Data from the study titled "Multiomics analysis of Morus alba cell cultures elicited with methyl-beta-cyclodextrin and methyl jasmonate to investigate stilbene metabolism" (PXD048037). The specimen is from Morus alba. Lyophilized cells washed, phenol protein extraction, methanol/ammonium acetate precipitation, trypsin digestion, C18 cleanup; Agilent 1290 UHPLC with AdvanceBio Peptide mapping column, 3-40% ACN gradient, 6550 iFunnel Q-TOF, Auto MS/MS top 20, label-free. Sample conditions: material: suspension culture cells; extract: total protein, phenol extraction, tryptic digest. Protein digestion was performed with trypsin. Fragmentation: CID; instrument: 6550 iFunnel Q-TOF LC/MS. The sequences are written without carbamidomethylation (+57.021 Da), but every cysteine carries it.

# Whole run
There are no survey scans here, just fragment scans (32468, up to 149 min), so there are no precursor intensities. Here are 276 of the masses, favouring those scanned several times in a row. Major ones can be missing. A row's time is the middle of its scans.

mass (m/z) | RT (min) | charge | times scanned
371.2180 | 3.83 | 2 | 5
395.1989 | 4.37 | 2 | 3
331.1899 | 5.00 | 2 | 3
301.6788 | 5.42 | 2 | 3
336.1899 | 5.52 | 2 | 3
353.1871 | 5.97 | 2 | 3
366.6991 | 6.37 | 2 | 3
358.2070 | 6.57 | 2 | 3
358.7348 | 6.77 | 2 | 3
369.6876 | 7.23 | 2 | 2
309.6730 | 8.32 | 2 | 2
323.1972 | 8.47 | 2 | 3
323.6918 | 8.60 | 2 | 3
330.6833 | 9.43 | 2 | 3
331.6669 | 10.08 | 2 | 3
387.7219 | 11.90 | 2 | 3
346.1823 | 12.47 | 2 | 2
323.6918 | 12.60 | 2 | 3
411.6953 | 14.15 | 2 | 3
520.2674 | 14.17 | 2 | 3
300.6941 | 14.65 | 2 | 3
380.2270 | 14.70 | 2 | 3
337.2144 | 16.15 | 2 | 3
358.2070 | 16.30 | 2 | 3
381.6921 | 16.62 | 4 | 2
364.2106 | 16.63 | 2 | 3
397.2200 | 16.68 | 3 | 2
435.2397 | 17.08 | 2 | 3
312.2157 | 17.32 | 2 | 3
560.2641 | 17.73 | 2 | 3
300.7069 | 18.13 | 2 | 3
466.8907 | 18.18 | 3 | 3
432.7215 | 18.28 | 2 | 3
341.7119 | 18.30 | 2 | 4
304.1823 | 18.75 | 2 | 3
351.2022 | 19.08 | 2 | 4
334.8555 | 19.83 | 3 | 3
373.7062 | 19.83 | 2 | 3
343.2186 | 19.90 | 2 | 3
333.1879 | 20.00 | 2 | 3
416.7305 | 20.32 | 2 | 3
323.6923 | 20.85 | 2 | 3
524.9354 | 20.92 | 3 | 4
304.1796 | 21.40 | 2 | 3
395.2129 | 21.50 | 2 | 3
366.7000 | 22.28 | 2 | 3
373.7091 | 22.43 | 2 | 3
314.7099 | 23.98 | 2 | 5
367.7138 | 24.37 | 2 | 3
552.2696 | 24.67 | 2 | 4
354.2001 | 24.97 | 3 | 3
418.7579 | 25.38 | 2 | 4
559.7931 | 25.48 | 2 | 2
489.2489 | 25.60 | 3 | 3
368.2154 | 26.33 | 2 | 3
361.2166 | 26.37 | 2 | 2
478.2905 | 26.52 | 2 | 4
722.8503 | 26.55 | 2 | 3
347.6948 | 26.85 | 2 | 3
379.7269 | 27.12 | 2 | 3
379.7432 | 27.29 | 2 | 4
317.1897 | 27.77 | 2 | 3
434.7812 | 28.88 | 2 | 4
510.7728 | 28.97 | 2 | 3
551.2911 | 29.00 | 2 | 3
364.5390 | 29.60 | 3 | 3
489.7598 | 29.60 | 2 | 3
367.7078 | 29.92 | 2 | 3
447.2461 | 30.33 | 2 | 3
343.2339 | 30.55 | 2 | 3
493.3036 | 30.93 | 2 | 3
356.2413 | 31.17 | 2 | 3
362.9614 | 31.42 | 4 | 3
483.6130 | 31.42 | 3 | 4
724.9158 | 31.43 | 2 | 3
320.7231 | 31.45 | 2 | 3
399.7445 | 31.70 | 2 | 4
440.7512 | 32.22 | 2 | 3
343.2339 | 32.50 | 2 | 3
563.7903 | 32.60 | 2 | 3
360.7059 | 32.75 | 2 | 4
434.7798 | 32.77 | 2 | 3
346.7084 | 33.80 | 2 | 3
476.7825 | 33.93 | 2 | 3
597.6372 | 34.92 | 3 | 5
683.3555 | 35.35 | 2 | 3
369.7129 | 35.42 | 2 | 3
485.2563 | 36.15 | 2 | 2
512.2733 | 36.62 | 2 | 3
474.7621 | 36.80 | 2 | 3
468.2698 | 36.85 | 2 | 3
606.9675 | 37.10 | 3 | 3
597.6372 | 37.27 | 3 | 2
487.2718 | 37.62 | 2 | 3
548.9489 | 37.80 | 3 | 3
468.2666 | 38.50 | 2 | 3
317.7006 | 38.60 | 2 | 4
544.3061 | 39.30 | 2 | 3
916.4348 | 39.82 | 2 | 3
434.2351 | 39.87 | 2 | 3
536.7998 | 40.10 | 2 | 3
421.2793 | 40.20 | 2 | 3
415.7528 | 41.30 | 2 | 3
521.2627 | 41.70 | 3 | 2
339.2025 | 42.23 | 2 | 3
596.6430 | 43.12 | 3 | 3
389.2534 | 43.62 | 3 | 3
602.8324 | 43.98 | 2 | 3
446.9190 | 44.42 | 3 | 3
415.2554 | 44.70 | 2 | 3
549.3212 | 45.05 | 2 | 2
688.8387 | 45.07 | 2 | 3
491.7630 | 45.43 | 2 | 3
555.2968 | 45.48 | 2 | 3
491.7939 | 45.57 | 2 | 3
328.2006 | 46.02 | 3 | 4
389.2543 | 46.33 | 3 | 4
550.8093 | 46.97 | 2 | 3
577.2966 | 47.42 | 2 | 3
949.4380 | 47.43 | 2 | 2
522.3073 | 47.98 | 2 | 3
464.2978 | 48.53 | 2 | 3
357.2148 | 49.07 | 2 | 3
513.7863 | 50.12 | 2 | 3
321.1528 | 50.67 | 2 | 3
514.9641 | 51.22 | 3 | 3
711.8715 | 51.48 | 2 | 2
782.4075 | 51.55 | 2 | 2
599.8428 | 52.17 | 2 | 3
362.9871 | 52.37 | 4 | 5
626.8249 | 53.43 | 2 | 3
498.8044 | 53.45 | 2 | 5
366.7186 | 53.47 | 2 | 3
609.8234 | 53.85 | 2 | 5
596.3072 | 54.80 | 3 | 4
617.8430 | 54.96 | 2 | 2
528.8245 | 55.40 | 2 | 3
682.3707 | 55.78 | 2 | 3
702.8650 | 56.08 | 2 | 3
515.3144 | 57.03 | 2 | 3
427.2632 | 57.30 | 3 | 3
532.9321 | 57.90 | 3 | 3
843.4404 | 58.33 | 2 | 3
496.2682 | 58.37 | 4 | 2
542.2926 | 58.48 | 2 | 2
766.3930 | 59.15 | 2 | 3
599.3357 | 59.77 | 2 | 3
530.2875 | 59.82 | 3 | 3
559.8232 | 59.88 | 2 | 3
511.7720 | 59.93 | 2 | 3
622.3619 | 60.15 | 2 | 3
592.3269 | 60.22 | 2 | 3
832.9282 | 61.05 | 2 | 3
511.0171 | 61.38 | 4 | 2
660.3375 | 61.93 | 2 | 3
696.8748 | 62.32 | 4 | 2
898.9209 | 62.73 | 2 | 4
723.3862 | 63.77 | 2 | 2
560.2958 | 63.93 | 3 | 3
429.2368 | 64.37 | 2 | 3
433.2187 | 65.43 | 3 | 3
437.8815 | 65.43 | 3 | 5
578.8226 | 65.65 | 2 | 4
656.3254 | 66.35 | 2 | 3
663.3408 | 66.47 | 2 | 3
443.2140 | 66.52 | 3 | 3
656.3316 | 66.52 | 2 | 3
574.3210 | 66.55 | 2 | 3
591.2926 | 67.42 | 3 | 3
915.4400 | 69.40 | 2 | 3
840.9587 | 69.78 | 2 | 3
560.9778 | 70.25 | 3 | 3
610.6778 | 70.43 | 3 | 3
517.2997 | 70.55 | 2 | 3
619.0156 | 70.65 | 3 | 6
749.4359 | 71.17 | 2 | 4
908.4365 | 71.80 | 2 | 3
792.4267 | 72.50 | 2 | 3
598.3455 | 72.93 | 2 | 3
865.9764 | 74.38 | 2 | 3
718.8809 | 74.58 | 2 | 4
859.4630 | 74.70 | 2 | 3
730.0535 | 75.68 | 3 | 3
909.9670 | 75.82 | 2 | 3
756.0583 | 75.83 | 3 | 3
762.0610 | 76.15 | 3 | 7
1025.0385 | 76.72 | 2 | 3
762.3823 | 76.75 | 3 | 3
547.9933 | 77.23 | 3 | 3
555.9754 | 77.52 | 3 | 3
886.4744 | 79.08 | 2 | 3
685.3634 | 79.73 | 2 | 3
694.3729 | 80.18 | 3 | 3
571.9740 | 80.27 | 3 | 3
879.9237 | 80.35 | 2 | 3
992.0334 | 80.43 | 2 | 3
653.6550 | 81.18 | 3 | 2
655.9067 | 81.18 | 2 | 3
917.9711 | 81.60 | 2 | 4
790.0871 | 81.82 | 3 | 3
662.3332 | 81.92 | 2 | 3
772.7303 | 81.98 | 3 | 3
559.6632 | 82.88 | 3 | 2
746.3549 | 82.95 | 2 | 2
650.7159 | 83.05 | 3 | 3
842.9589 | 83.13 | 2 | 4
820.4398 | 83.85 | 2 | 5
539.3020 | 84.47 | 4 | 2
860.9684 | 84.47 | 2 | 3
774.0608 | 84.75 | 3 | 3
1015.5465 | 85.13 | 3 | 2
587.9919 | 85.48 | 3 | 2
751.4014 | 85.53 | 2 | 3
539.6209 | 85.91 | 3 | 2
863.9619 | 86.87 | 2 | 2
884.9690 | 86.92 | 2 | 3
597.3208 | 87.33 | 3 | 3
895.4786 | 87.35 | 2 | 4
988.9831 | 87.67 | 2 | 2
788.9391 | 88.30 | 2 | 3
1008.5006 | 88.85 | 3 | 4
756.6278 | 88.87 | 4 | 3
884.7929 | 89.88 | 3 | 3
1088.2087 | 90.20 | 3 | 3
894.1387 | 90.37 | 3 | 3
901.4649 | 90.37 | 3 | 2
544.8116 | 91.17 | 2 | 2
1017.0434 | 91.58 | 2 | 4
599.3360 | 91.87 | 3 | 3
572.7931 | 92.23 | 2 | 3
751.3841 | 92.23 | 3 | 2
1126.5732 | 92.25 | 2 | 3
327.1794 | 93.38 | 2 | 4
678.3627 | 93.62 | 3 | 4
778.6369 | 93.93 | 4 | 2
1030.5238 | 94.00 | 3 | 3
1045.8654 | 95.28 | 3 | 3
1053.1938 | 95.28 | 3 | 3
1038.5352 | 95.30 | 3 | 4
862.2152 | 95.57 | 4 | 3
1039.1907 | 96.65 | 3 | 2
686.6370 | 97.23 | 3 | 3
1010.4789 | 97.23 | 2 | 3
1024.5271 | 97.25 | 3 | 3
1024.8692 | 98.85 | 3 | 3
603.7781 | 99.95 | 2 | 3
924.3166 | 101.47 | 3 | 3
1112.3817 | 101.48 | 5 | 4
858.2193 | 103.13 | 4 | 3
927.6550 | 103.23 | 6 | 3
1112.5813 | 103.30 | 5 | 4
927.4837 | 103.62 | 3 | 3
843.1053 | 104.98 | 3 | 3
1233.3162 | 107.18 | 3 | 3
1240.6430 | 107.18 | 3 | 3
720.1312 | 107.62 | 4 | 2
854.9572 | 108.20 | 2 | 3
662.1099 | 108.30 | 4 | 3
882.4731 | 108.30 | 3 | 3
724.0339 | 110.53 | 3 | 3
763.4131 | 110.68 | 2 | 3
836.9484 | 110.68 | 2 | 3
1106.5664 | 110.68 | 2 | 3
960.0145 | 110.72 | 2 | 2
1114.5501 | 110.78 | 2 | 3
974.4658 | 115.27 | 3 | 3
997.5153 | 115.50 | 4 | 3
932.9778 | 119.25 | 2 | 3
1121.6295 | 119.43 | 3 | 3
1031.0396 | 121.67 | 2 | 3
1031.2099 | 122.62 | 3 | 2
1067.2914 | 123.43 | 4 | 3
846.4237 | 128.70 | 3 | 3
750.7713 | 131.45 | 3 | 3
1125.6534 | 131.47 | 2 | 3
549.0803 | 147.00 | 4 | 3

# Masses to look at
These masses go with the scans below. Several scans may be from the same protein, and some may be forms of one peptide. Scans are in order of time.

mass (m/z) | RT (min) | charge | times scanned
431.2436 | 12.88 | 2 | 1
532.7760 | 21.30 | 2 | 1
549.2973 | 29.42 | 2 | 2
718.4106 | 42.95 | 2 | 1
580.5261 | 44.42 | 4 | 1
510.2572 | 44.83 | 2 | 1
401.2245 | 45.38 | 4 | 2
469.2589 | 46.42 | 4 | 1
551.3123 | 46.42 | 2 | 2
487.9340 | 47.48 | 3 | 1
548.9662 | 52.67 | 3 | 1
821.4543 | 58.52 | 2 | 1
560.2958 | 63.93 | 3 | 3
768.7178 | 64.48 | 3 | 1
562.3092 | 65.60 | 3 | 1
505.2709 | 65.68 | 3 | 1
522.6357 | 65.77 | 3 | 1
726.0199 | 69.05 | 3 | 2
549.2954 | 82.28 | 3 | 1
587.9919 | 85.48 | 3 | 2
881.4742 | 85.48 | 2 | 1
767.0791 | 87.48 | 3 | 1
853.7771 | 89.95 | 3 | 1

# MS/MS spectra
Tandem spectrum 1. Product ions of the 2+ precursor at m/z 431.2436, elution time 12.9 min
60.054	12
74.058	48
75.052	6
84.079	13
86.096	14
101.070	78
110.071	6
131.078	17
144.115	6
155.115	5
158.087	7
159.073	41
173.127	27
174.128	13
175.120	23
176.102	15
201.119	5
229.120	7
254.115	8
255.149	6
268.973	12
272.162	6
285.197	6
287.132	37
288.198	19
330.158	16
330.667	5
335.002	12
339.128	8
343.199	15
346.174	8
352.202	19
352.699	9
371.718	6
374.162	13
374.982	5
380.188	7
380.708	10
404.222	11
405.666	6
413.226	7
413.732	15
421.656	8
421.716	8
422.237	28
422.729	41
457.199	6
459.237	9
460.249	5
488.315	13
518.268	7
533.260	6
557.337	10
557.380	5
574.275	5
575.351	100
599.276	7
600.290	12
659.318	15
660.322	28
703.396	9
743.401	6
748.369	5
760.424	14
Peak assignments: 175.120 -> y1 | 288.198 -> y2 | 488.315 -> y4 | 575.351 -> y5 | 703.396 -> y6 | 352.202 -> y6²⁺ | 760.424 -> y7 | 380.708 -> y7²⁺ | 159.073 -> b2 | 287.132 -> b3 | 374.162 -> b4 | 574.275 -> b6 | 557.337 -> y5-H2O | 343.199 -> y6-H2O²⁺ | 743.401 -> y7-NH3 | 371.718 -> y7-H2O²⁺ | 457.199 -> b5-H2O | 131.078 -> a2 | 422.237 -> p-H2O²⁺ | 422.729 -> p-NH3²⁺ | 173.127 -> internal TV-CO | 201.119 -> internal TV | 86.096 -> imm L/I | 101.070 -> imm Q
Best candidate: TGQSTVLR 0.99
Protein: Leucine aminopeptidase 3 (L484_002874, W9RX96, Morus notabilis)

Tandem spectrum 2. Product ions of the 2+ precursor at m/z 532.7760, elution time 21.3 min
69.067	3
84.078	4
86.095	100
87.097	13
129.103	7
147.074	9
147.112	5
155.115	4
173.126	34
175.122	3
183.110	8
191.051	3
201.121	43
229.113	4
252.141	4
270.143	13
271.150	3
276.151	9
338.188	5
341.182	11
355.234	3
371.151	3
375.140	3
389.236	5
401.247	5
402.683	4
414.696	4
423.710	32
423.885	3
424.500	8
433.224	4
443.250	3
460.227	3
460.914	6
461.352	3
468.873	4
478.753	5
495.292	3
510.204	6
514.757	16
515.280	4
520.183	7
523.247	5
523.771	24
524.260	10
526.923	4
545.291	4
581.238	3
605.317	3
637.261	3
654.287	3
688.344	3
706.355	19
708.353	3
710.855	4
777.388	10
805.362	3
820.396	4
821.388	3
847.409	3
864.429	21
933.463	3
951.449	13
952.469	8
Peak assignments: 147.112 -> y1 | 276.151 -> y2 | 389.236 -> y3 | 605.317 -> y5 | 706.355 -> y6 | 777.388 -> y7 | 864.429 -> y8 | 951.449 -> y9 | 201.121 -> b2 | 460.227 -> b5 | 129.103 -> y1-H2O | 688.344 -> y6-H2O | 847.409 -> y8-NH3 | 423.710 -> y8-H2O²⁺ | 933.463 -> y9-H2O | 183.110 -> b2-H2O | 270.143 -> b3-H2O | 341.182 -> b4-H2O | 173.126 -> a2 | 523.771 -> p-H2O²⁺ | 524.260 -> p-NH3²⁺ | 86.095 -> imm L/I
Best candidate: LSSATTDLEK 0.99
Protein: ATP synthase subunit delta', mitochondrial (L484_008025, W9QU14, Morus notabilis)

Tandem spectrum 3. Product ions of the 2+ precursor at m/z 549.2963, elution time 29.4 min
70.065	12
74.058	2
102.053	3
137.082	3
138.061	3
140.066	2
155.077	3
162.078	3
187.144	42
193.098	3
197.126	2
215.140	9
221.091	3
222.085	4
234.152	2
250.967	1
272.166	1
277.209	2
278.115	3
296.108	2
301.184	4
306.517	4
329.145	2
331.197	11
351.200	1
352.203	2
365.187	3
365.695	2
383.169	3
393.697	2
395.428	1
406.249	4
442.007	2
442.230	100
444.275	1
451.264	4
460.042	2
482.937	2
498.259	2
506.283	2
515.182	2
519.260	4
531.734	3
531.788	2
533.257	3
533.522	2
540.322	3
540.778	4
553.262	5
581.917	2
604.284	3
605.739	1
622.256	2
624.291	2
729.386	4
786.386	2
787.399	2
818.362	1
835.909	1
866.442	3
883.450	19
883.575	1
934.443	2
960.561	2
Peak assignments: 331.197 -> y3 | 533.257 -> y5 | 729.386 -> y7 | 365.187 -> y7²⁺ | 786.386 -> y8 | 393.697 -> y8²⁺ | 883.450 -> y9 | 442.230 -> y9²⁺ | 215.140 -> b2 | 866.442 -> y9-NH3 | 197.126 -> b2-H2O | 351.200 -> b4-H2O | 187.144 -> a2 | 540.778 -> p-NH3²⁺ | 553.262 -> internal PGPVSD | 70.065 -> imm P
Best candidate: TLPGPVSDPSK 0.95
Protein: Glutamine synthetase (L484_004957, W9SA98, Morus notabilis)

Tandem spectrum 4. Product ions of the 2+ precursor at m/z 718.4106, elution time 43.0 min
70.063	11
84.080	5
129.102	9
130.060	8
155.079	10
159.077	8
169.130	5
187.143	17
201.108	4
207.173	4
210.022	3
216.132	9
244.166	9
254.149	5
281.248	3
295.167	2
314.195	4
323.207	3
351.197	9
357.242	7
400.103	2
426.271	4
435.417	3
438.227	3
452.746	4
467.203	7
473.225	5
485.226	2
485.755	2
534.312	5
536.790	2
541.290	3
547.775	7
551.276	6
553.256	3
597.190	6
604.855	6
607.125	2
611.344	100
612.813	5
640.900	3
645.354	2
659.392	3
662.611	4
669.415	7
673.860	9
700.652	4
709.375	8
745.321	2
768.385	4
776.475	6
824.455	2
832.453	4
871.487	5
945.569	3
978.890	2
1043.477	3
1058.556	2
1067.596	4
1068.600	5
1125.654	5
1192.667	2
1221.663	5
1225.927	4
Relative to scan 3, this peptide measures about 338.23 Da heavier. Shifted by that mass, divided by the ion's charge: scan 3's y5 to 871.487 (y8 here), y7 to 1067.596 (y10 here), y7²⁺ to 534.312 (y10²⁺ here), y9 to 1221.663 (y12 here), y9²⁺ to 611.344 (y12²⁺ here).
Peak assignments: 244.166 -> y2 | 871.487 -> y8 | 1067.596 -> y10 | 534.312 -> y10²⁺ | 1221.663 -> y12 | 611.344 -> y12²⁺ | 1192.667 -> b12 | 645.354 -> b13²⁺ | 129.102 -> y1-H2O | 351.197 -> b4-H2O | 187.143 -> a2 | 254.149 -> internal GPV | 426.271 -> internal PSKL | 553.256 -> internal PGPVSD | 70.063 -> imm P | 84.080 -> imm K-NH3 | 1068.600 -> y10 isotope
Best candidate: TLPGPVSDPSKLPK 0.85
Protein: Glutamine synthetase (L484_004957, W9SA98, Morus notabilis)

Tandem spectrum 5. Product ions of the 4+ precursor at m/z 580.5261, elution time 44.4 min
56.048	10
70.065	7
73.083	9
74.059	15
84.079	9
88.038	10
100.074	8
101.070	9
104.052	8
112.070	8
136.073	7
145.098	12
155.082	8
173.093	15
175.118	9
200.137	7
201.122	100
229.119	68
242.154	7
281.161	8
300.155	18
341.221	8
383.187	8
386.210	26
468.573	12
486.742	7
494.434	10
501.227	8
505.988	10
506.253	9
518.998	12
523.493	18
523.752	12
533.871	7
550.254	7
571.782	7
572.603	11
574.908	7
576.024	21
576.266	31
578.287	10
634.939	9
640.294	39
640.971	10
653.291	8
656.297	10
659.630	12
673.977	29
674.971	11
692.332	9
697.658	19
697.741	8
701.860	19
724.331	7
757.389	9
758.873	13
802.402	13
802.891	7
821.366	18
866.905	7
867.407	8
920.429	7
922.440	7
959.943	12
Peak assignments: 175.118 -> y1 | 386.210 -> y3 | 922.440 -> y9 | 701.860 -> y13²⁺ | 758.873 -> y14²⁺ | 506.253 -> y14³⁺ | 802.402 -> y15²⁺ | 866.905 -> y16²⁺ | 578.287 -> y16³⁺ | 959.943 -> y18²⁺ | 640.294 -> y18³⁺ | 673.977 -> y19³⁺ | 697.658 -> y20³⁺ | 523.493 -> y20⁴⁺ | 229.119 -> b2 | 300.155 -> b3 | 383.187 -> b4-H2O | 88.038 -> a1 | 201.122 -> a2 | 576.024 -> p-H2O⁴⁺ | 576.266 -> p-NH3⁴⁺ | 145.098 -> internal AT-CO | 155.082 -> internal AT-H2O | 173.093 -> internal AT | 70.065 -> imm P | 74.059 -> imm T | 867.407 -> y16²⁺ isotope
Best candidate: DLATGEESNPFVHGAGHVDPNR 0.90
Protein: Subtilisin-like protease (L484_008170, W9SXT6, Morus notabilis)

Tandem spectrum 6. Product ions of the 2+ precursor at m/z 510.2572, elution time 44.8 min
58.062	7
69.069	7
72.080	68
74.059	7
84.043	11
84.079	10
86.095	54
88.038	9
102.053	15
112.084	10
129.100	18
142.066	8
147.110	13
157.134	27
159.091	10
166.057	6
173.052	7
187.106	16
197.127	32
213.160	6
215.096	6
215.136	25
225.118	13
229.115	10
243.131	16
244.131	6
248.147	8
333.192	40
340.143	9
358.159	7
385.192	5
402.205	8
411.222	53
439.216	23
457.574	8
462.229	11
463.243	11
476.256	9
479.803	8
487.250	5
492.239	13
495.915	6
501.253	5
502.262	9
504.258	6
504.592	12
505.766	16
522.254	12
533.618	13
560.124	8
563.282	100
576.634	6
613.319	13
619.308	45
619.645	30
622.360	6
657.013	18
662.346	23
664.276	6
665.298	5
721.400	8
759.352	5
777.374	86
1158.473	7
Peak assignments: 147.110 -> y1 | 333.192 -> y2 | 462.229 -> y3 | 563.282 -> y4 | 662.346 -> y5 | 777.374 -> y6 | 243.131 -> b2 | 358.159 -> b3 | 129.100 -> y1-H2O | 759.352 -> y6-H2O | 225.118 -> b2-H2O | 340.143 -> b3-H2O | 439.216 -> b4-H2O | 102.053 -> a1 | 215.136 -> a2 | 501.253 -> p-H2O²⁺ | 229.115 -> internal ID | 72.080 -> imm V | 74.059 -> imm T | 84.043 -> imm E-H2O | 84.079 -> imm K-NH3 | 86.095 -> imm L/I | 88.038 -> imm D | 159.091 -> imm W
Best candidate: EIDVTEWK 0.99
Protein: Leucine aminopeptidase 3 (L484_002874, W9RX96, Morus notabilis)

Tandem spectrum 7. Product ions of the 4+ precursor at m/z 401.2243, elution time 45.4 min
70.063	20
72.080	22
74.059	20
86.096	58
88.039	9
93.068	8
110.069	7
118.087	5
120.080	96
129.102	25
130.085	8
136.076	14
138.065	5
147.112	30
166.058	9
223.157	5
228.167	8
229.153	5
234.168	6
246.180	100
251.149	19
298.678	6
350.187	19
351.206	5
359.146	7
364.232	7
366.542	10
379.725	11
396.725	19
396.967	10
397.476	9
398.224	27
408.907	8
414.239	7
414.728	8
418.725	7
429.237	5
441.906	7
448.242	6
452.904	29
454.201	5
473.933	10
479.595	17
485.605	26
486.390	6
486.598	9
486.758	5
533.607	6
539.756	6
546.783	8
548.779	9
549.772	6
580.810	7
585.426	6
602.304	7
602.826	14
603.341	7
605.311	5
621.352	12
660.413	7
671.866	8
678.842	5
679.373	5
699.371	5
Peak assignments: 147.112 -> y1 | 74.059 -> y1²⁺ | 246.180 -> y2 | 602.304 -> y6 | 699.371 -> y7 | 350.187 -> y7²⁺ | 414.239 -> y8²⁺ | 602.826 -> y11²⁺ | 485.605 -> y13³⁺ | 398.224 -> b3 | 366.542 -> b9³⁺ | 678.842 -> b12²⁺ | 452.904 -> b12³⁺ | 129.102 -> y1-H2O | 130.085 -> y1-NH3 | 229.153 -> y2-NH3 | 486.758 -> y9-H2O²⁺ | 396.725 -> p-H2O⁴⁺ | 396.967 -> p-NH3⁴⁺ | 223.157 -> internal IH-CO | 251.149 -> internal IH | 364.232 -> internal IHL | 70.063 -> imm P | 72.080 -> imm V | 86.096 -> imm L/I | 88.039 -> imm D | 110.069 -> imm H | 120.080 -> imm F | 136.076 -> imm Y
Best candidate: FIHLTYKPPSGDVK 0.99
Protein: Leucine aminopeptidase 3 (L484_002874, W9RX96, Morus notabilis)

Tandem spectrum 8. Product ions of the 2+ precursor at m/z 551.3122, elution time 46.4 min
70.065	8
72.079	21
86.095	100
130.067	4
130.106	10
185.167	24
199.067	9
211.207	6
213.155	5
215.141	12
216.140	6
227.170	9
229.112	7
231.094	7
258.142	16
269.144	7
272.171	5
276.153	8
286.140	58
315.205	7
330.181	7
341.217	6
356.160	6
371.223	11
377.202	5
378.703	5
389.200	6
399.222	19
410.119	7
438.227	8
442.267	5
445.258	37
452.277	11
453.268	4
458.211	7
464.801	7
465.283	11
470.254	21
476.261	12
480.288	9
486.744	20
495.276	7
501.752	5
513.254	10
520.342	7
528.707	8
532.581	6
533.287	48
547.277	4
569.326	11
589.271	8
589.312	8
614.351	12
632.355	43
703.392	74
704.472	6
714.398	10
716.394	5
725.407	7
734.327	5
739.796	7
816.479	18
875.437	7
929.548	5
Peak assignments: 276.153 -> y2 | 377.202 -> y3 | 476.261 -> y4 | 533.287 -> y5 | 632.355 -> y6 | 703.392 -> y7 | 816.479 -> y8 | 929.548 -> y9 | 465.283 -> y9²⁺ | 286.140 -> b3 | 399.222 -> b4 | 470.254 -> b5 | 569.326 -> b6 | 725.407 -> b8 | 614.351 -> y6-H2O | 258.142 -> a3 | 371.223 -> a4 | 231.094 -> internal TE | 341.217 -> internal LAVG | 72.079 -> imm V | 86.095 -> imm L/I
Best candidate: GDILAVGVTEK 0.99
Protein: Leucine aminopeptidase 3 (L484_002874, W9RX96, Morus notabilis)

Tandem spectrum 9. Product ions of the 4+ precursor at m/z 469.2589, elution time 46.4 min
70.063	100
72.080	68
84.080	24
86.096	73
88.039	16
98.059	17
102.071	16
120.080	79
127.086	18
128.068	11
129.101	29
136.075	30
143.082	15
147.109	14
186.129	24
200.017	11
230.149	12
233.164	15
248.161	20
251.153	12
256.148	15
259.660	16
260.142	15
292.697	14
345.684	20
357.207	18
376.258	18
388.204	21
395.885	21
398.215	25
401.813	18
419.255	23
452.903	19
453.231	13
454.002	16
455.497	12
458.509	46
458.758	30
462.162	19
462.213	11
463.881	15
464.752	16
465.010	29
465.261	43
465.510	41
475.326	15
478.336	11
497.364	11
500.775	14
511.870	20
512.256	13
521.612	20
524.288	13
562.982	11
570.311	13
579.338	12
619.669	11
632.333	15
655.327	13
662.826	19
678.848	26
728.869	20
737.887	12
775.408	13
Peak assignments: 147.109 -> y1 | 248.161 -> y2 | 419.255 -> y3 | 345.684 -> y6²⁺ | 398.215 -> b3 | 256.148 -> b4²⁺ | 775.408 -> b6 | 388.204 -> b6²⁺ | 500.775 -> b8²⁺ | 678.848 -> b12²⁺ | 452.903 -> b12³⁺ | 129.101 -> y1-H2O | 230.149 -> y2-H2O | 251.153 -> y4-NH3²⁺ | 233.164 -> a2 | 464.752 -> p-H2O⁴⁺ | 465.010 -> p-NH3⁴⁺ | 70.063 -> imm P | 72.080 -> imm V | 84.080 -> imm K-NH3 | 86.096 -> imm L/I | 88.039 -> imm D | 120.080 -> imm F | 136.075 -> imm Y | 465.261 -> p-NH3⁴⁺ isotope | 465.510 -> p-NH3⁴⁺ 2nd isotope
Best candidate: FIHLTYKPPSGDVK(carb)TK 0.20; or FIHLTYK(carb)PPSGDVKTK 0.05
Protein: Leucine aminopeptidase 3 (L484_002874, W9RX96, Morus notabilis), if the peptide is right

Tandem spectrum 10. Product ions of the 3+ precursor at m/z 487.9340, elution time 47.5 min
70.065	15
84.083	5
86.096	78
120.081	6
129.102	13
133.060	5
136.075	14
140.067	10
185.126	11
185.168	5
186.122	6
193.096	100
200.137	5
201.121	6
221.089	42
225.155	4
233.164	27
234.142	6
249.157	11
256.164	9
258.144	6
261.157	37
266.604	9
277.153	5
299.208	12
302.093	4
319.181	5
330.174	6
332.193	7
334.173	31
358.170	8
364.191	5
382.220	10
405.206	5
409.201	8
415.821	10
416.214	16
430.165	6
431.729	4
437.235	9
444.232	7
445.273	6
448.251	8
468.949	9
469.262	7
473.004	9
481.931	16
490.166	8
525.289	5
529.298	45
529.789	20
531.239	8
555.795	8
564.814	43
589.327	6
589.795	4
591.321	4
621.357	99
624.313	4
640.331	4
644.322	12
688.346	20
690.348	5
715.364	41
Peak assignments: 234.142 -> y2 | 688.346 -> y6 | 437.235 -> y8²⁺ | 529.298 -> y10²⁺ | 564.814 -> y11²⁺ | 621.357 -> y12²⁺ | 221.089 -> b2 | 334.173 -> b3 | 405.206 -> b4 | 589.327 -> b6 | 129.102 -> y1-H2O | 193.096 -> a2 | 481.931 -> p-H2O³⁺ | 185.126 -> internal LA | 186.122 -> internal GK | 249.157 -> internal YL-CO | 256.164 -> internal LAA | 277.153 -> internal YL | 70.065 -> imm P | 86.096 -> imm L/I | 136.075 -> imm Y
Best candidate: GYLAALGKPIDESK 0.90
Protein: Subtilisin-like protease (L484_008170, W9SXT6, Morus notabilis)

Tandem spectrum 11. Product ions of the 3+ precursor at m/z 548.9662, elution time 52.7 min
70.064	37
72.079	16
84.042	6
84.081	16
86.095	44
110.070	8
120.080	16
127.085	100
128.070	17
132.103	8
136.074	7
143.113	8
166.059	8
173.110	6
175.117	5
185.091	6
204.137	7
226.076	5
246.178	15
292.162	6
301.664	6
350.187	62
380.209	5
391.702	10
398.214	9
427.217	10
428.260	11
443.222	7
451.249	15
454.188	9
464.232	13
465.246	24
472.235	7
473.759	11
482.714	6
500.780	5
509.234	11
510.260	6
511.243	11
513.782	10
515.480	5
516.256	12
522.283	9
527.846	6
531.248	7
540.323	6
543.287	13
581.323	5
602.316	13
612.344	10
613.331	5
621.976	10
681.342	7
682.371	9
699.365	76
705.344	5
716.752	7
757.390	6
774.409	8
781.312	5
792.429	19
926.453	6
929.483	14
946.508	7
Peak assignments: 246.178 -> y2 | 602.316 -> y6 | 301.664 -> y6²⁺ | 699.365 -> y7 | 350.187 -> y7²⁺ | 398.214 -> b3 | 612.344 -> b5 | 946.508 -> b7 | 473.759 -> b7²⁺ | 522.283 -> b8²⁺ | 681.342 -> y7-H2O | 427.217 -> y8-NH3²⁺ | 380.209 -> b3-H2O | 757.390 -> b6-H2O | 929.483 -> b7-NH3 | 465.246 -> b7-NH3²⁺ | 513.782 -> b8-NH3²⁺ | 543.287 -> p-NH3³⁺ | 185.091 -> internal PS | 454.188 -> internal PPSGD | 70.064 -> imm P | 72.079 -> imm V | 84.081 -> imm K-NH3 | 86.095 -> imm L/I | 110.070 -> imm H | 120.080 -> imm F | 136.074 -> imm Y
Best candidate: FIHLTYK(carb)PPSGDVK 0.30
Protein: Leucine aminopeptidase 3 (L484_002874, W9RX96, Morus notabilis), if the peptide is right

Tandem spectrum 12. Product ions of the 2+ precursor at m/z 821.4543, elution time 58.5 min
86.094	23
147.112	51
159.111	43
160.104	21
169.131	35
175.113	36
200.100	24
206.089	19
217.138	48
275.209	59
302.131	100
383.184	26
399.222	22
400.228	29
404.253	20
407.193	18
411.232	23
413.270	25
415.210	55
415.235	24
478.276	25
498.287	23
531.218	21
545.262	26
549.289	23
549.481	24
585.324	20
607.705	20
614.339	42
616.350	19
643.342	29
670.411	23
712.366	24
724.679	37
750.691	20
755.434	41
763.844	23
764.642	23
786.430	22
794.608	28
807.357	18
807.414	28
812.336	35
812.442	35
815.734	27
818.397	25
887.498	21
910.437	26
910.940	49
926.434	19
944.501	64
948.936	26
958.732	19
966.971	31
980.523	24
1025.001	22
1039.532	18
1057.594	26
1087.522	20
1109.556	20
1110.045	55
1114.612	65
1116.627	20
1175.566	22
Peak assignments: 147.112 -> y1 | 275.209 -> y2 | 404.253 -> y3 | 786.430 -> y7 | 887.498 -> y8 | 944.501 -> y9 | 1057.594 -> y10 | 1114.612 -> y11 | 614.339 -> y12²⁺ | 302.131 -> b3 | 585.324 -> b6 | 755.434 -> b8 | 549.289 -> y11-NH3²⁺ | 159.111 -> a2 | 812.442 -> p-H2O²⁺ | 399.222 -> internal DILG | 86.094 -> imm L/I
Best candidate: SVDILGLGTGPEVEKK 0.99
Protein: Leucine aminopeptidase 3 (L484_002874, W9RX96, Morus notabilis)

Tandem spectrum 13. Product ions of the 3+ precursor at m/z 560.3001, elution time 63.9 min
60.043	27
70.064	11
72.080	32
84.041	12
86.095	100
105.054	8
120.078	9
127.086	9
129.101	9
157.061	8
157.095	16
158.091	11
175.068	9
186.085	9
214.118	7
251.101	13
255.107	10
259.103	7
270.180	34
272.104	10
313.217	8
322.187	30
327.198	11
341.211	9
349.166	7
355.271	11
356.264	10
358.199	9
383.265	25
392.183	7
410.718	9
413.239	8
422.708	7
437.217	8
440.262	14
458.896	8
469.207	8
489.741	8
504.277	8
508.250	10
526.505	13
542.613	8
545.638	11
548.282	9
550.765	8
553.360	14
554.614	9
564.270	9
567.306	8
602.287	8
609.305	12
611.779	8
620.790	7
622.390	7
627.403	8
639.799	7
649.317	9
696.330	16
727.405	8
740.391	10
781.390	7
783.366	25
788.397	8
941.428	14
Peak assignments: 322.187 -> y2 | 437.217 -> y3 | 508.250 -> y4 | 609.305 -> y5 | 696.330 -> y6 | 783.366 -> y7 | 392.183 -> y7²⁺ | 941.428 -> y9 | 157.095 -> b2 | 270.180 -> b3 | 383.265 -> b4 | 158.091 -> y1-NH3 | 611.779 -> y12-NH3²⁺ | 639.799 -> y13-H2O²⁺ | 781.390 -> y16-H2O²⁺ | 129.101 -> a2 | 355.271 -> a4 | 554.614 -> p-NH3³⁺ | 186.085 -> internal GQ | 60.043 -> imm S | 72.080 -> imm V | 86.095 -> imm L/I | 120.078 -> imm F
Best candidate: VGLIGLGQSASSTADFR 0.99
Protein: Leucine aminopeptidase 3 (L484_002874, W9RX96, Morus notabilis)

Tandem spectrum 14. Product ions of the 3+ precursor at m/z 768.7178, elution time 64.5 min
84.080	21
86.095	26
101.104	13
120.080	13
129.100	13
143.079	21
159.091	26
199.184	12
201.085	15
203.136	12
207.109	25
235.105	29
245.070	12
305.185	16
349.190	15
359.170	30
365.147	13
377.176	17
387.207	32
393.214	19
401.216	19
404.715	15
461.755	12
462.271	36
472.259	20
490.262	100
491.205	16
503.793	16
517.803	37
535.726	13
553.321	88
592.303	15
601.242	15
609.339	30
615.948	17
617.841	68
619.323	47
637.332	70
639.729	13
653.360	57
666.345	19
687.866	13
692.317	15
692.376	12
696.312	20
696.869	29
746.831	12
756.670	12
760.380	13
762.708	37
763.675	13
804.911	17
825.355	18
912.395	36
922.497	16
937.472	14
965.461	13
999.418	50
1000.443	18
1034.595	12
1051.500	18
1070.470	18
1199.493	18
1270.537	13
Peak assignments: 305.185 -> y3 | 696.312 -> y6 | 825.355 -> y7 | 912.395 -> y8 | 999.418 -> y9 | 1070.470 -> y10 | 535.726 -> y10²⁺ | 1199.493 -> y11 | 1270.537 -> y12 | 692.317 -> y13²⁺ | 404.715 -> b8²⁺ | 1034.595 -> b10 | 517.803 -> b10²⁺ | 553.321 -> b11²⁺ | 617.841 -> b12²⁺ | 653.360 -> b13²⁺ | 696.869 -> b14²⁺ | 804.911 -> b16²⁺ | 491.205 -> y9-H2O²⁺ | 965.461 -> y19-H2O²⁺ | 609.339 -> b12-NH3²⁺ | 687.866 -> b14-H2O²⁺ | 762.708 -> p-H2O³⁺ | 201.085 -> internal AE | 84.080 -> imm K-NH3 | 86.095 -> imm L/I | 120.080 -> imm F
Best candidate: KLDSHLGGLLAEASSEEDFTGK 0.90
Protein: Leucine aminopeptidase 3 (L484_002874, W9RX96, Morus notabilis)

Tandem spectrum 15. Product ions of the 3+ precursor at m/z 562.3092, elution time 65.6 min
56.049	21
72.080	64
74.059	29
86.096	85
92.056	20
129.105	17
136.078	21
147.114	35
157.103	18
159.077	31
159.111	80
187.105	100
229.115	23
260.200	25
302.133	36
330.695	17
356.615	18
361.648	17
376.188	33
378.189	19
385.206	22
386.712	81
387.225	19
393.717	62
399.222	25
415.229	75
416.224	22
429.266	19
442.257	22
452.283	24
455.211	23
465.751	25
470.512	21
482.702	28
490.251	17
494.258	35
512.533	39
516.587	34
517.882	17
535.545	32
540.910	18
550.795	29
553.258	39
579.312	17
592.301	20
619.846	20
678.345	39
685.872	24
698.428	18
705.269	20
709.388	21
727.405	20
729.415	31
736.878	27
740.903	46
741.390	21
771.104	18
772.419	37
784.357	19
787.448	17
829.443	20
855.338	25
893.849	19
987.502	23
Against scan 12, the neutral mass is about 43.01 Da heavier. Shared peaks include that scan's b3. Shifted by that mass: that scan's y7 to 829.443, y9 to 987.502.
Peak assignments: 772.419 -> y6 | 386.712 -> y6²⁺ | 829.443 -> y7 | 415.229 -> y7²⁺ | 465.751 -> y8²⁺ | 987.502 -> y9 | 494.258 -> y9²⁺ | 550.795 -> y10²⁺ | 579.312 -> y11²⁺ | 187.105 -> b2 | 302.133 -> b3 | 740.903 -> y14-H2O²⁺ | 741.390 -> y14-NH3²⁺ | 159.111 -> a2 | 399.222 -> internal DILG | 455.211 -> internal PEVE | 72.080 -> imm V | 74.059 -> imm T | 86.096 -> imm L/I
Best candidate: SVDILGLGTGPEVEKK(carb) 0.60; or SVDILGLGTGPEVEK(carb)K 0.10
Protein: Leucine aminopeptidase 3 (L484_002874, W9RX96, Morus notabilis), if the peptide is right

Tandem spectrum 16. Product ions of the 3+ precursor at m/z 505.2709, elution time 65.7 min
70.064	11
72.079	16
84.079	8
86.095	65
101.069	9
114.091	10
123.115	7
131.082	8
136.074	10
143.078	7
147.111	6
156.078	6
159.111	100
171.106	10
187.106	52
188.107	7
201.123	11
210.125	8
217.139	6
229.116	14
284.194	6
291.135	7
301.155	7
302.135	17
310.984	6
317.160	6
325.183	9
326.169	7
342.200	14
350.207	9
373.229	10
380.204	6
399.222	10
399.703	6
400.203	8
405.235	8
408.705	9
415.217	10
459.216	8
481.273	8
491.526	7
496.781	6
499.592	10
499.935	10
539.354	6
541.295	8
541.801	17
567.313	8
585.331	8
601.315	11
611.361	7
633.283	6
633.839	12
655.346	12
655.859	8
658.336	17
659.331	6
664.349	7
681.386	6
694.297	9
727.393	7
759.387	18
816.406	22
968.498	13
Against scan 12, this peptide measures about 128.10 Da lighter. The peaks in common include that scan's b3, b6 and y1. Moved by the same mass: scan 12's y7 to 658.336 (y6 here), y8 to 759.387 (y7 here), y9 to 816.406 (y8 here).
Peak assignments: 147.111 -> y1 | 601.315 -> y5 | 658.336 -> y6 | 759.387 -> y7 | 380.204 -> y7²⁺ | 816.406 -> y8 | 408.705 -> y8²⁺ | 664.349 -> y13²⁺ | 187.106 -> b2 | 302.135 -> b3 | 415.217 -> b4 | 585.331 -> b6 | 399.703 -> y8-H2O²⁺ | 968.498 -> y10-H2O | 541.295 -> y11-H2O²⁺ | 655.346 -> y13-H2O²⁺ | 567.313 -> b6-H2O | 159.111 -> a2 | 499.592 -> p-NH3³⁺ | 201.123 -> internal DI-CO | 229.116 -> internal DI | 284.194 -> internal ILG | 326.169 -> internal PEV | 342.200 -> internal DIL | 399.222 -> internal DILG | 70.064 -> imm P | 72.079 -> imm V | 84.079 -> imm K-NH3 | 86.095 -> imm L/I | 188.107 -> b2 isotope
Best candidate: SVDILGLGTGPEVEK 0.90
Protein: Leucine aminopeptidase 3 (L484_002874, W9RX96, Morus notabilis)

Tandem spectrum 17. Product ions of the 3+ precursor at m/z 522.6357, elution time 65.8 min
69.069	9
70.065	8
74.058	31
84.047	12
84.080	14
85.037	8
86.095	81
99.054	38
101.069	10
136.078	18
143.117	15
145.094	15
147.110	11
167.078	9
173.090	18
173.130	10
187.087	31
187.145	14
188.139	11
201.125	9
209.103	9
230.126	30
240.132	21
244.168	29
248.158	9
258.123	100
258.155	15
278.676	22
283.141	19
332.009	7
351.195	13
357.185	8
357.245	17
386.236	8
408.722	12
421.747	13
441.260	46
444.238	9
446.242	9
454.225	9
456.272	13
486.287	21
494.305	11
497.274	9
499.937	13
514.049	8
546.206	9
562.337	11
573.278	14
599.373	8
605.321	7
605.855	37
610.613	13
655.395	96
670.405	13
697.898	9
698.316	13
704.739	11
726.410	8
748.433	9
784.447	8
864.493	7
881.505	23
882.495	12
Peak assignments: 147.110 -> y1 | 74.058 -> y1²⁺ | 357.245 -> y3 | 486.287 -> y4 | 599.373 -> y5 | 670.405 -> y6 | 784.447 -> y7 | 881.505 -> y8 | 173.090 -> b2 | 456.272 -> b5 | 145.094 -> a2 | 70.065 -> imm P | 84.080 -> imm K-NH3 | 86.095 -> imm L/I | 101.069 -> imm Q
Best candidate: ATLGLTQPNAIELPK 0.99
Protein: Leucine aminopeptidase 3 (L484_002874, W9RX96, Morus notabilis)

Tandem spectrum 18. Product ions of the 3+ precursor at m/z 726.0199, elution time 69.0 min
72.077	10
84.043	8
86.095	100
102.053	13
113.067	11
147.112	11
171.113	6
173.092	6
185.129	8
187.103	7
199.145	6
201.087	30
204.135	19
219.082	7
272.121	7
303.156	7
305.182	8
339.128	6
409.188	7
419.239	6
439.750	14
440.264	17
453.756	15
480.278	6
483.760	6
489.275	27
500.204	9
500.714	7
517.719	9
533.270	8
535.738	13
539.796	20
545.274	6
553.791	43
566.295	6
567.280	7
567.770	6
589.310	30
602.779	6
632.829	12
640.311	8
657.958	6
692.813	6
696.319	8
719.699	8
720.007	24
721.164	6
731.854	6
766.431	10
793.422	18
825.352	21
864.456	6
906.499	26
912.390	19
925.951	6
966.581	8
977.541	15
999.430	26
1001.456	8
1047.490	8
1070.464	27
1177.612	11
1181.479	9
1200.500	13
Compared with scan 14, this peptide measures about 128.09 Da lighter. Shared peaks include that scan's y3, y6, y7, y8, y9, y10 and y10²⁺. Moved by the same mass, divided by the ion's charge: that scan's b10 to 906.499 (b9 here), b10²⁺ to 453.756 (b9²⁺ here), b11²⁺ to 489.275 (b10²⁺ here), b12²⁺ to 553.791 (b11²⁺ here), b13²⁺ to 589.310 (b12²⁺ here).
Peak assignments: 147.112 -> y1 | 204.135 -> y2 | 305.182 -> y3 | 567.280 -> y5 | 696.319 -> y6 | 825.352 -> y7 | 912.390 -> y8 | 999.430 -> y9 | 1070.464 -> y10 | 535.738 -> y10²⁺ | 566.295 -> b5 | 793.422 -> b8 | 906.499 -> b9 | 453.756 -> b9²⁺ | 977.541 -> b10 | 489.275 -> b10²⁺ | 553.791 -> b11²⁺ | 1177.612 -> b12 | 589.310 -> b12²⁺ | 632.829 -> b13²⁺ | 1181.479 -> y11-H2O | 303.156 -> b6-H2O²⁺ | 480.278 -> b10-H2O²⁺ | 731.854 -> b15-H2O²⁺ | 720.007 -> p-H2O³⁺ | 171.113 -> internal LG | 173.092 -> internal AE-CO | 185.129 -> internal LA | 201.087 -> internal AE | 272.121 -> internal AEA | 84.043 -> imm E-H2O | 86.095 -> imm L/I
Best candidate: LDSHLGGLLAEASSEEDFTGK 0.99
Protein: Leucine aminopeptidase 3 (L484_002874, W9RX96, Morus notabilis)

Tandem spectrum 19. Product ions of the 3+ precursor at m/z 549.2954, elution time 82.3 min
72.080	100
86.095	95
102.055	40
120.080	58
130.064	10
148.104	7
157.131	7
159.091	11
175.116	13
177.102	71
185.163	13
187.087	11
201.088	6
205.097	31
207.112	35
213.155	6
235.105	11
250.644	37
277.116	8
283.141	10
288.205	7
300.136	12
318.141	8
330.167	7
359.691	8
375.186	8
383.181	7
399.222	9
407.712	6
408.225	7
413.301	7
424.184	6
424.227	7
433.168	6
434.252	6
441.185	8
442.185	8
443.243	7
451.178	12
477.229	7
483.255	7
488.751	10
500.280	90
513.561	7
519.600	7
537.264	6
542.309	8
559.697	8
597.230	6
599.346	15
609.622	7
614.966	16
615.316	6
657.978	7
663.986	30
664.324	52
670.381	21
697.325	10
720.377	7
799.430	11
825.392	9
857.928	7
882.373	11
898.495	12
Peak assignments: 175.116 -> y1 | 500.280 -> y4 | 250.644 -> y4²⁺ | 599.346 -> y5 | 670.381 -> y6 | 799.430 -> y7 | 898.495 -> y8 | 235.105 -> b2 | 451.178 -> b4 | 483.255 -> y4-NH3 | 318.141 -> b3-H2O | 433.168 -> b4-H2O | 207.112 -> a2 | 399.222 -> internal VEAV | 443.243 -> internal TDII | 477.229 -> internal FTDI | 72.080 -> imm V | 86.095 -> imm L/I | 102.055 -> imm E | 120.080 -> imm F
Best candidate: SFTDIIAVEAVPLDR 0.99
Protein: ATP synthase subunit delta', mitochondrial (L484_008025, W9QU14, Morus notabilis)

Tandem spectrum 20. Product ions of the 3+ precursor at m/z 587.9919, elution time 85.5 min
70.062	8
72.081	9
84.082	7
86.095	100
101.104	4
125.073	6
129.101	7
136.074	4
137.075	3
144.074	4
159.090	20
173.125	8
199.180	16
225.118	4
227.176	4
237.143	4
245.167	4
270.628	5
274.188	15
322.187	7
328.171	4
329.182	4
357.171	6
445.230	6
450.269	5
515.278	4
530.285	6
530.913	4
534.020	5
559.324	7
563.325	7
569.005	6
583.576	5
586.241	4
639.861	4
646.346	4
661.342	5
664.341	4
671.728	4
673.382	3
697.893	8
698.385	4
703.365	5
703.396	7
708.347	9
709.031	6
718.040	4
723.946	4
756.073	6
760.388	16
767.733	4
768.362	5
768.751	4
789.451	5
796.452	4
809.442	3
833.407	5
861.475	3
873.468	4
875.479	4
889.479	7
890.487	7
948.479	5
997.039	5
Peak assignments: 274.188 -> y2 | 559.324 -> y5 | 646.346 -> y6 | 703.365 -> y7 | 760.388 -> y8 | 873.468 -> y9 | 530.285 -> y10²⁺ | 227.176 -> b2 | 703.396 -> b6 | 889.479 -> b7 | 199.180 -> a2 | 72.081 -> imm V | 86.095 -> imm L/I | 136.074 -> imm Y | 159.090 -> imm W | 890.487 -> b7 isotope
Best candidate: IIAEYIWIGGSGLDVR 0.95; or IIAEYIWIGGSGIDVR 0.05
Protein: Glutamine synthetase (L484_004957, W9SA98, Morus notabilis)

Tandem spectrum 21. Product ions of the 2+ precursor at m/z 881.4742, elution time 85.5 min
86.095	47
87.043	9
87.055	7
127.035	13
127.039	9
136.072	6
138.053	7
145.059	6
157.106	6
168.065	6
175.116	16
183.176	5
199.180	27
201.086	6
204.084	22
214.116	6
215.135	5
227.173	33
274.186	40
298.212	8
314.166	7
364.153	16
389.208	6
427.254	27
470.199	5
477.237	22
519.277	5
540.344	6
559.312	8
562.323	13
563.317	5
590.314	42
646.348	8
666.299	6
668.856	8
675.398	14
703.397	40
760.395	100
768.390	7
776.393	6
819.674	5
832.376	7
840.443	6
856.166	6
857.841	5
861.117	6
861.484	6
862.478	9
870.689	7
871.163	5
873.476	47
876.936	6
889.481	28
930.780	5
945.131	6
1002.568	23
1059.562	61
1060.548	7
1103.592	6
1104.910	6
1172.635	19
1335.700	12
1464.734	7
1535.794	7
Same neutral mass as scan 20, in a different charge state and at about the same time. Shared peaks include scan 20's b2, b6, b7, y2, y5, y6, y8 and y9.
Peak assignments: 175.116 -> y1 | 274.186 -> y2 | 389.208 -> y3 | 559.312 -> y5 | 646.348 -> y6 | 760.395 -> y8 | 873.476 -> y9 | 1059.562 -> y10 | 1172.635 -> y11 | 1335.700 -> y12 | 1464.734 -> y13 | 1535.794 -> y14 | 768.390 -> y14²⁺ | 227.173 -> b2 | 298.212 -> b3 | 427.254 -> b4 | 590.314 -> b5 | 703.397 -> b6 | 889.481 -> b7 | 1002.568 -> b8 | 157.106 -> y1-H2O | 199.180 -> a2 | 562.323 -> a5 | 861.484 -> a7 | 145.059 -> internal GS | 201.086 -> internal AE | 86.095 -> imm L/I | 136.072 -> imm Y
Best candidate: IIAEYIWIGGSGLDVR 0.85; or IIAEYIWIGGSGIDVR 0.05
Protein: Glutamine synthetase (L484_004957, W9SA98, Morus notabilis)

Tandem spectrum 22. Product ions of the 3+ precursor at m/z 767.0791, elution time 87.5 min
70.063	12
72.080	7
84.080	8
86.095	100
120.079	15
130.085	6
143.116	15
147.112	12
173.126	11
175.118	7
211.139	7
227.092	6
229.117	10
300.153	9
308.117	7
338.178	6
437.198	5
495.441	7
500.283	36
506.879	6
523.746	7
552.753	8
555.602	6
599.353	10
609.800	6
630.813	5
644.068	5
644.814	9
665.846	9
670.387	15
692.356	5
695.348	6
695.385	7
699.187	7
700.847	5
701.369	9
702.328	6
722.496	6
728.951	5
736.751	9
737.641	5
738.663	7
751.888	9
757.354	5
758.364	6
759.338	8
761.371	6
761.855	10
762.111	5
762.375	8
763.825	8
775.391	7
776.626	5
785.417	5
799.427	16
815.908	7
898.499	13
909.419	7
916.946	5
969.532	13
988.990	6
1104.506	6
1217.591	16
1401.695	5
Relative to scan 19, the neutral mass is about 653.35 Da heavier. Shared peaks include scan 19's y1, y4, y5, y6, y7 and y8. Shifted by that mass: scan 19's b4 to 1104.506 (b10 here).
Peak assignments: 175.118 -> y1 | 500.283 -> y4 | 599.353 -> y5 | 670.387 -> y6 | 799.427 -> y7 | 898.499 -> y8 | 969.532 -> y9 | 1104.506 -> b10 | 552.753 -> b10²⁺ | 1217.591 -> b11 | 665.846 -> b12²⁺ | 1401.695 -> b13 | 701.369 -> b13²⁺ | 692.356 -> b13-H2O²⁺ | 229.117 -> internal DI | 300.153 -> internal AVE | 70.063 -> imm P | 72.080 -> imm V | 86.095 -> imm L/I | 120.079 -> imm F
Best candidate: AFIHANSFTDIIAVEAVPLDR 0.90
Protein: ATP synthase subunit delta', mitochondrial (L484_008025, W9QU14, Morus notabilis)

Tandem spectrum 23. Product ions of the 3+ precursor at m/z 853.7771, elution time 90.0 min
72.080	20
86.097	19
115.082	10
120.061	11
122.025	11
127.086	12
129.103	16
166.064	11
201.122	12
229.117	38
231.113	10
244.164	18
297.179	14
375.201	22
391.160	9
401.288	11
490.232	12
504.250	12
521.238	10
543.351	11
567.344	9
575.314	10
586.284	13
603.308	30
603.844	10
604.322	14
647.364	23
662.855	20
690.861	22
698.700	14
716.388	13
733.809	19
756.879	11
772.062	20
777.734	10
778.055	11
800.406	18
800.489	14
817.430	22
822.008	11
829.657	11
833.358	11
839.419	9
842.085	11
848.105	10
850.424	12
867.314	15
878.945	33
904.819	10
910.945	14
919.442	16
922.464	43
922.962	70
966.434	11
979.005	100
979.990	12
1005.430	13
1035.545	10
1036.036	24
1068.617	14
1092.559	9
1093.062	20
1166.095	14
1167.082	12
Peak assignments: 401.288 -> y3 | 543.351 -> y5 | 800.489 -> y8 | 567.344 -> y11²⁺ | 647.364 -> y12²⁺ | 690.861 -> y13²⁺ | 850.424 -> y16²⁺ | 878.945 -> y17²⁺ | 922.464 -> y18²⁺ | 979.005 -> y19²⁺ | 1035.545 -> y20²⁺ | 1092.559 -> y21²⁺ | 1166.095 -> y22²⁺ | 777.734 -> y22³⁺ | 229.117 -> b2 | 490.232 -> b4 | 603.308 -> b5 | 716.388 -> b6 | 586.284 -> b5-NH3 | 201.122 -> a2 | 575.314 -> a5 | 848.105 -> p-NH3³⁺ | 375.201 -> internal FNI | 391.160 -> internal EFN | 72.080 -> imm V | 86.097 -> imm L/I | 922.962 -> y18²⁺ isotope | 1093.062 -> y21²⁺ isotope
Best candidate: VEFNIISGTSMSCPHVSGIAALLR 0.99
Protein: Subtilisin-like protease (L484_008170, W9SXT6, Morus notabilis)

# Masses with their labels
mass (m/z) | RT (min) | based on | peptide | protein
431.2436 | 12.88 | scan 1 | TGQSTVLR | Leucine aminopeptidase 3 (W9RX96)
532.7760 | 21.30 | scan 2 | LSSATTDLEK | ATP synthase subunit delta', mitochondrial (W9QU14)
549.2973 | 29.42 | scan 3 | TLPGPVSDPSK | Glutamine synthetase (W9SA98)
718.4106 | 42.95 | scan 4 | TLPGPVSDPSKLPK | Glutamine synthetase (W9SA98)
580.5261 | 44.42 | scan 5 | DLATGEESNPFVHGAGHVDPNR | Subtilisin-like protease (W9SXT6)
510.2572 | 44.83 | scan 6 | EIDVTEWK | Leucine aminopeptidase 3 (W9RX96)
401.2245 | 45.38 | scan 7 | FIHLTYKPPSGDVK | Leucine aminopeptidase 3 (W9RX96)
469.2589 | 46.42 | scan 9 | FIHLTYKPPSGDVK(carb)TK (only a guess) | Leucine aminopeptidase 3 (W9RX96), if the peptide is right
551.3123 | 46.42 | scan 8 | GDILAVGVTEK | Leucine aminopeptidase 3 (W9RX96)
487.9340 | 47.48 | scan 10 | GYLAALGKPIDESK | Subtilisin-like protease (W9SXT6)
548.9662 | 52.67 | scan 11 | FIHLTYK(carb)PPSGDVK (only a guess) | Leucine aminopeptidase 3 (W9RX96), if the peptide is right
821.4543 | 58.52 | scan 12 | SVDILGLGTGPEVEKK | Leucine aminopeptidase 3 (W9RX96)
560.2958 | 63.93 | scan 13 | VGLIGLGQSASSTADFR | Leucine aminopeptidase 3 (W9RX96)
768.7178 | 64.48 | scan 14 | KLDSHLGGLLAEASSEEDFTGK | Leucine aminopeptidase 3 (W9RX96)
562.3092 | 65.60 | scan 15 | SVDILGLGTGPEVEKK(carb) (uncertain) | Leucine aminopeptidase 3 (W9RX96), if the peptide is right
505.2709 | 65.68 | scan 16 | SVDILGLGTGPEVEK | Leucine aminopeptidase 3 (W9RX96)
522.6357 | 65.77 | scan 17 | ATLGLTQPNAIELPK | Leucine aminopeptidase 3 (W9RX96)
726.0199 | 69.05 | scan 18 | LDSHLGGLLAEASSEEDFTGK | Leucine aminopeptidase 3 (W9RX96)
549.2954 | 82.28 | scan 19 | SFTDIIAVEAVPLDR | ATP synthase subunit delta', mitochondrial (W9QU14)
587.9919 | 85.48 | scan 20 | IIAEYIWIGGSGLDVR | Glutamine synthetase (W9SA98)
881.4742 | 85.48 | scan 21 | IIAEYIWIGGSGLDVR | Glutamine synthetase (W9SA98)
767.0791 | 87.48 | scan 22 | AFIHANSFTDIIAVEAVPLDR | ATP synthase subunit delta', mitochondrial (W9QU14)
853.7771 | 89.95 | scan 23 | VEFNIISGTSMSCPHVSGIAALLR | Subtilisin-like protease (W9SXT6)

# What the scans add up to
- Scans 1, 6, 7, 8, 12, 13, 14, 16, 17 and 18: 10 peptides of Leucine aminopeptidase 3 (L484_002874, W9RX96, Morus notabilis). These scans cover residues 61-75, 82-100, 117-146, 155-171, 236-251 and 327-340 of its 579 residues. Scans 9, 11 and 15 may belong here too.
- Scans 2, 19 and 22: 3 peptides of ATP synthase subunit delta', mitochondrial (L484_008025, W9QU14, Morus notabilis). These scans cover residues 137-157 and 174-183 of its 202 residues.
- Scans 3, 4, 20 and 21: 3 peptides of Glutamine synthetase (L484_004957, W9SA98, Morus notabilis). These scans cover residues 19-34 and 39-52 of its 356 residues.
- Scans 5, 10 and 23: 3 peptides of Subtilisin-like protease (L484_008170, W9SXT6, Morus notabilis). These scans cover residues 243-256, 586-609 and 640-661 of its 826 residues.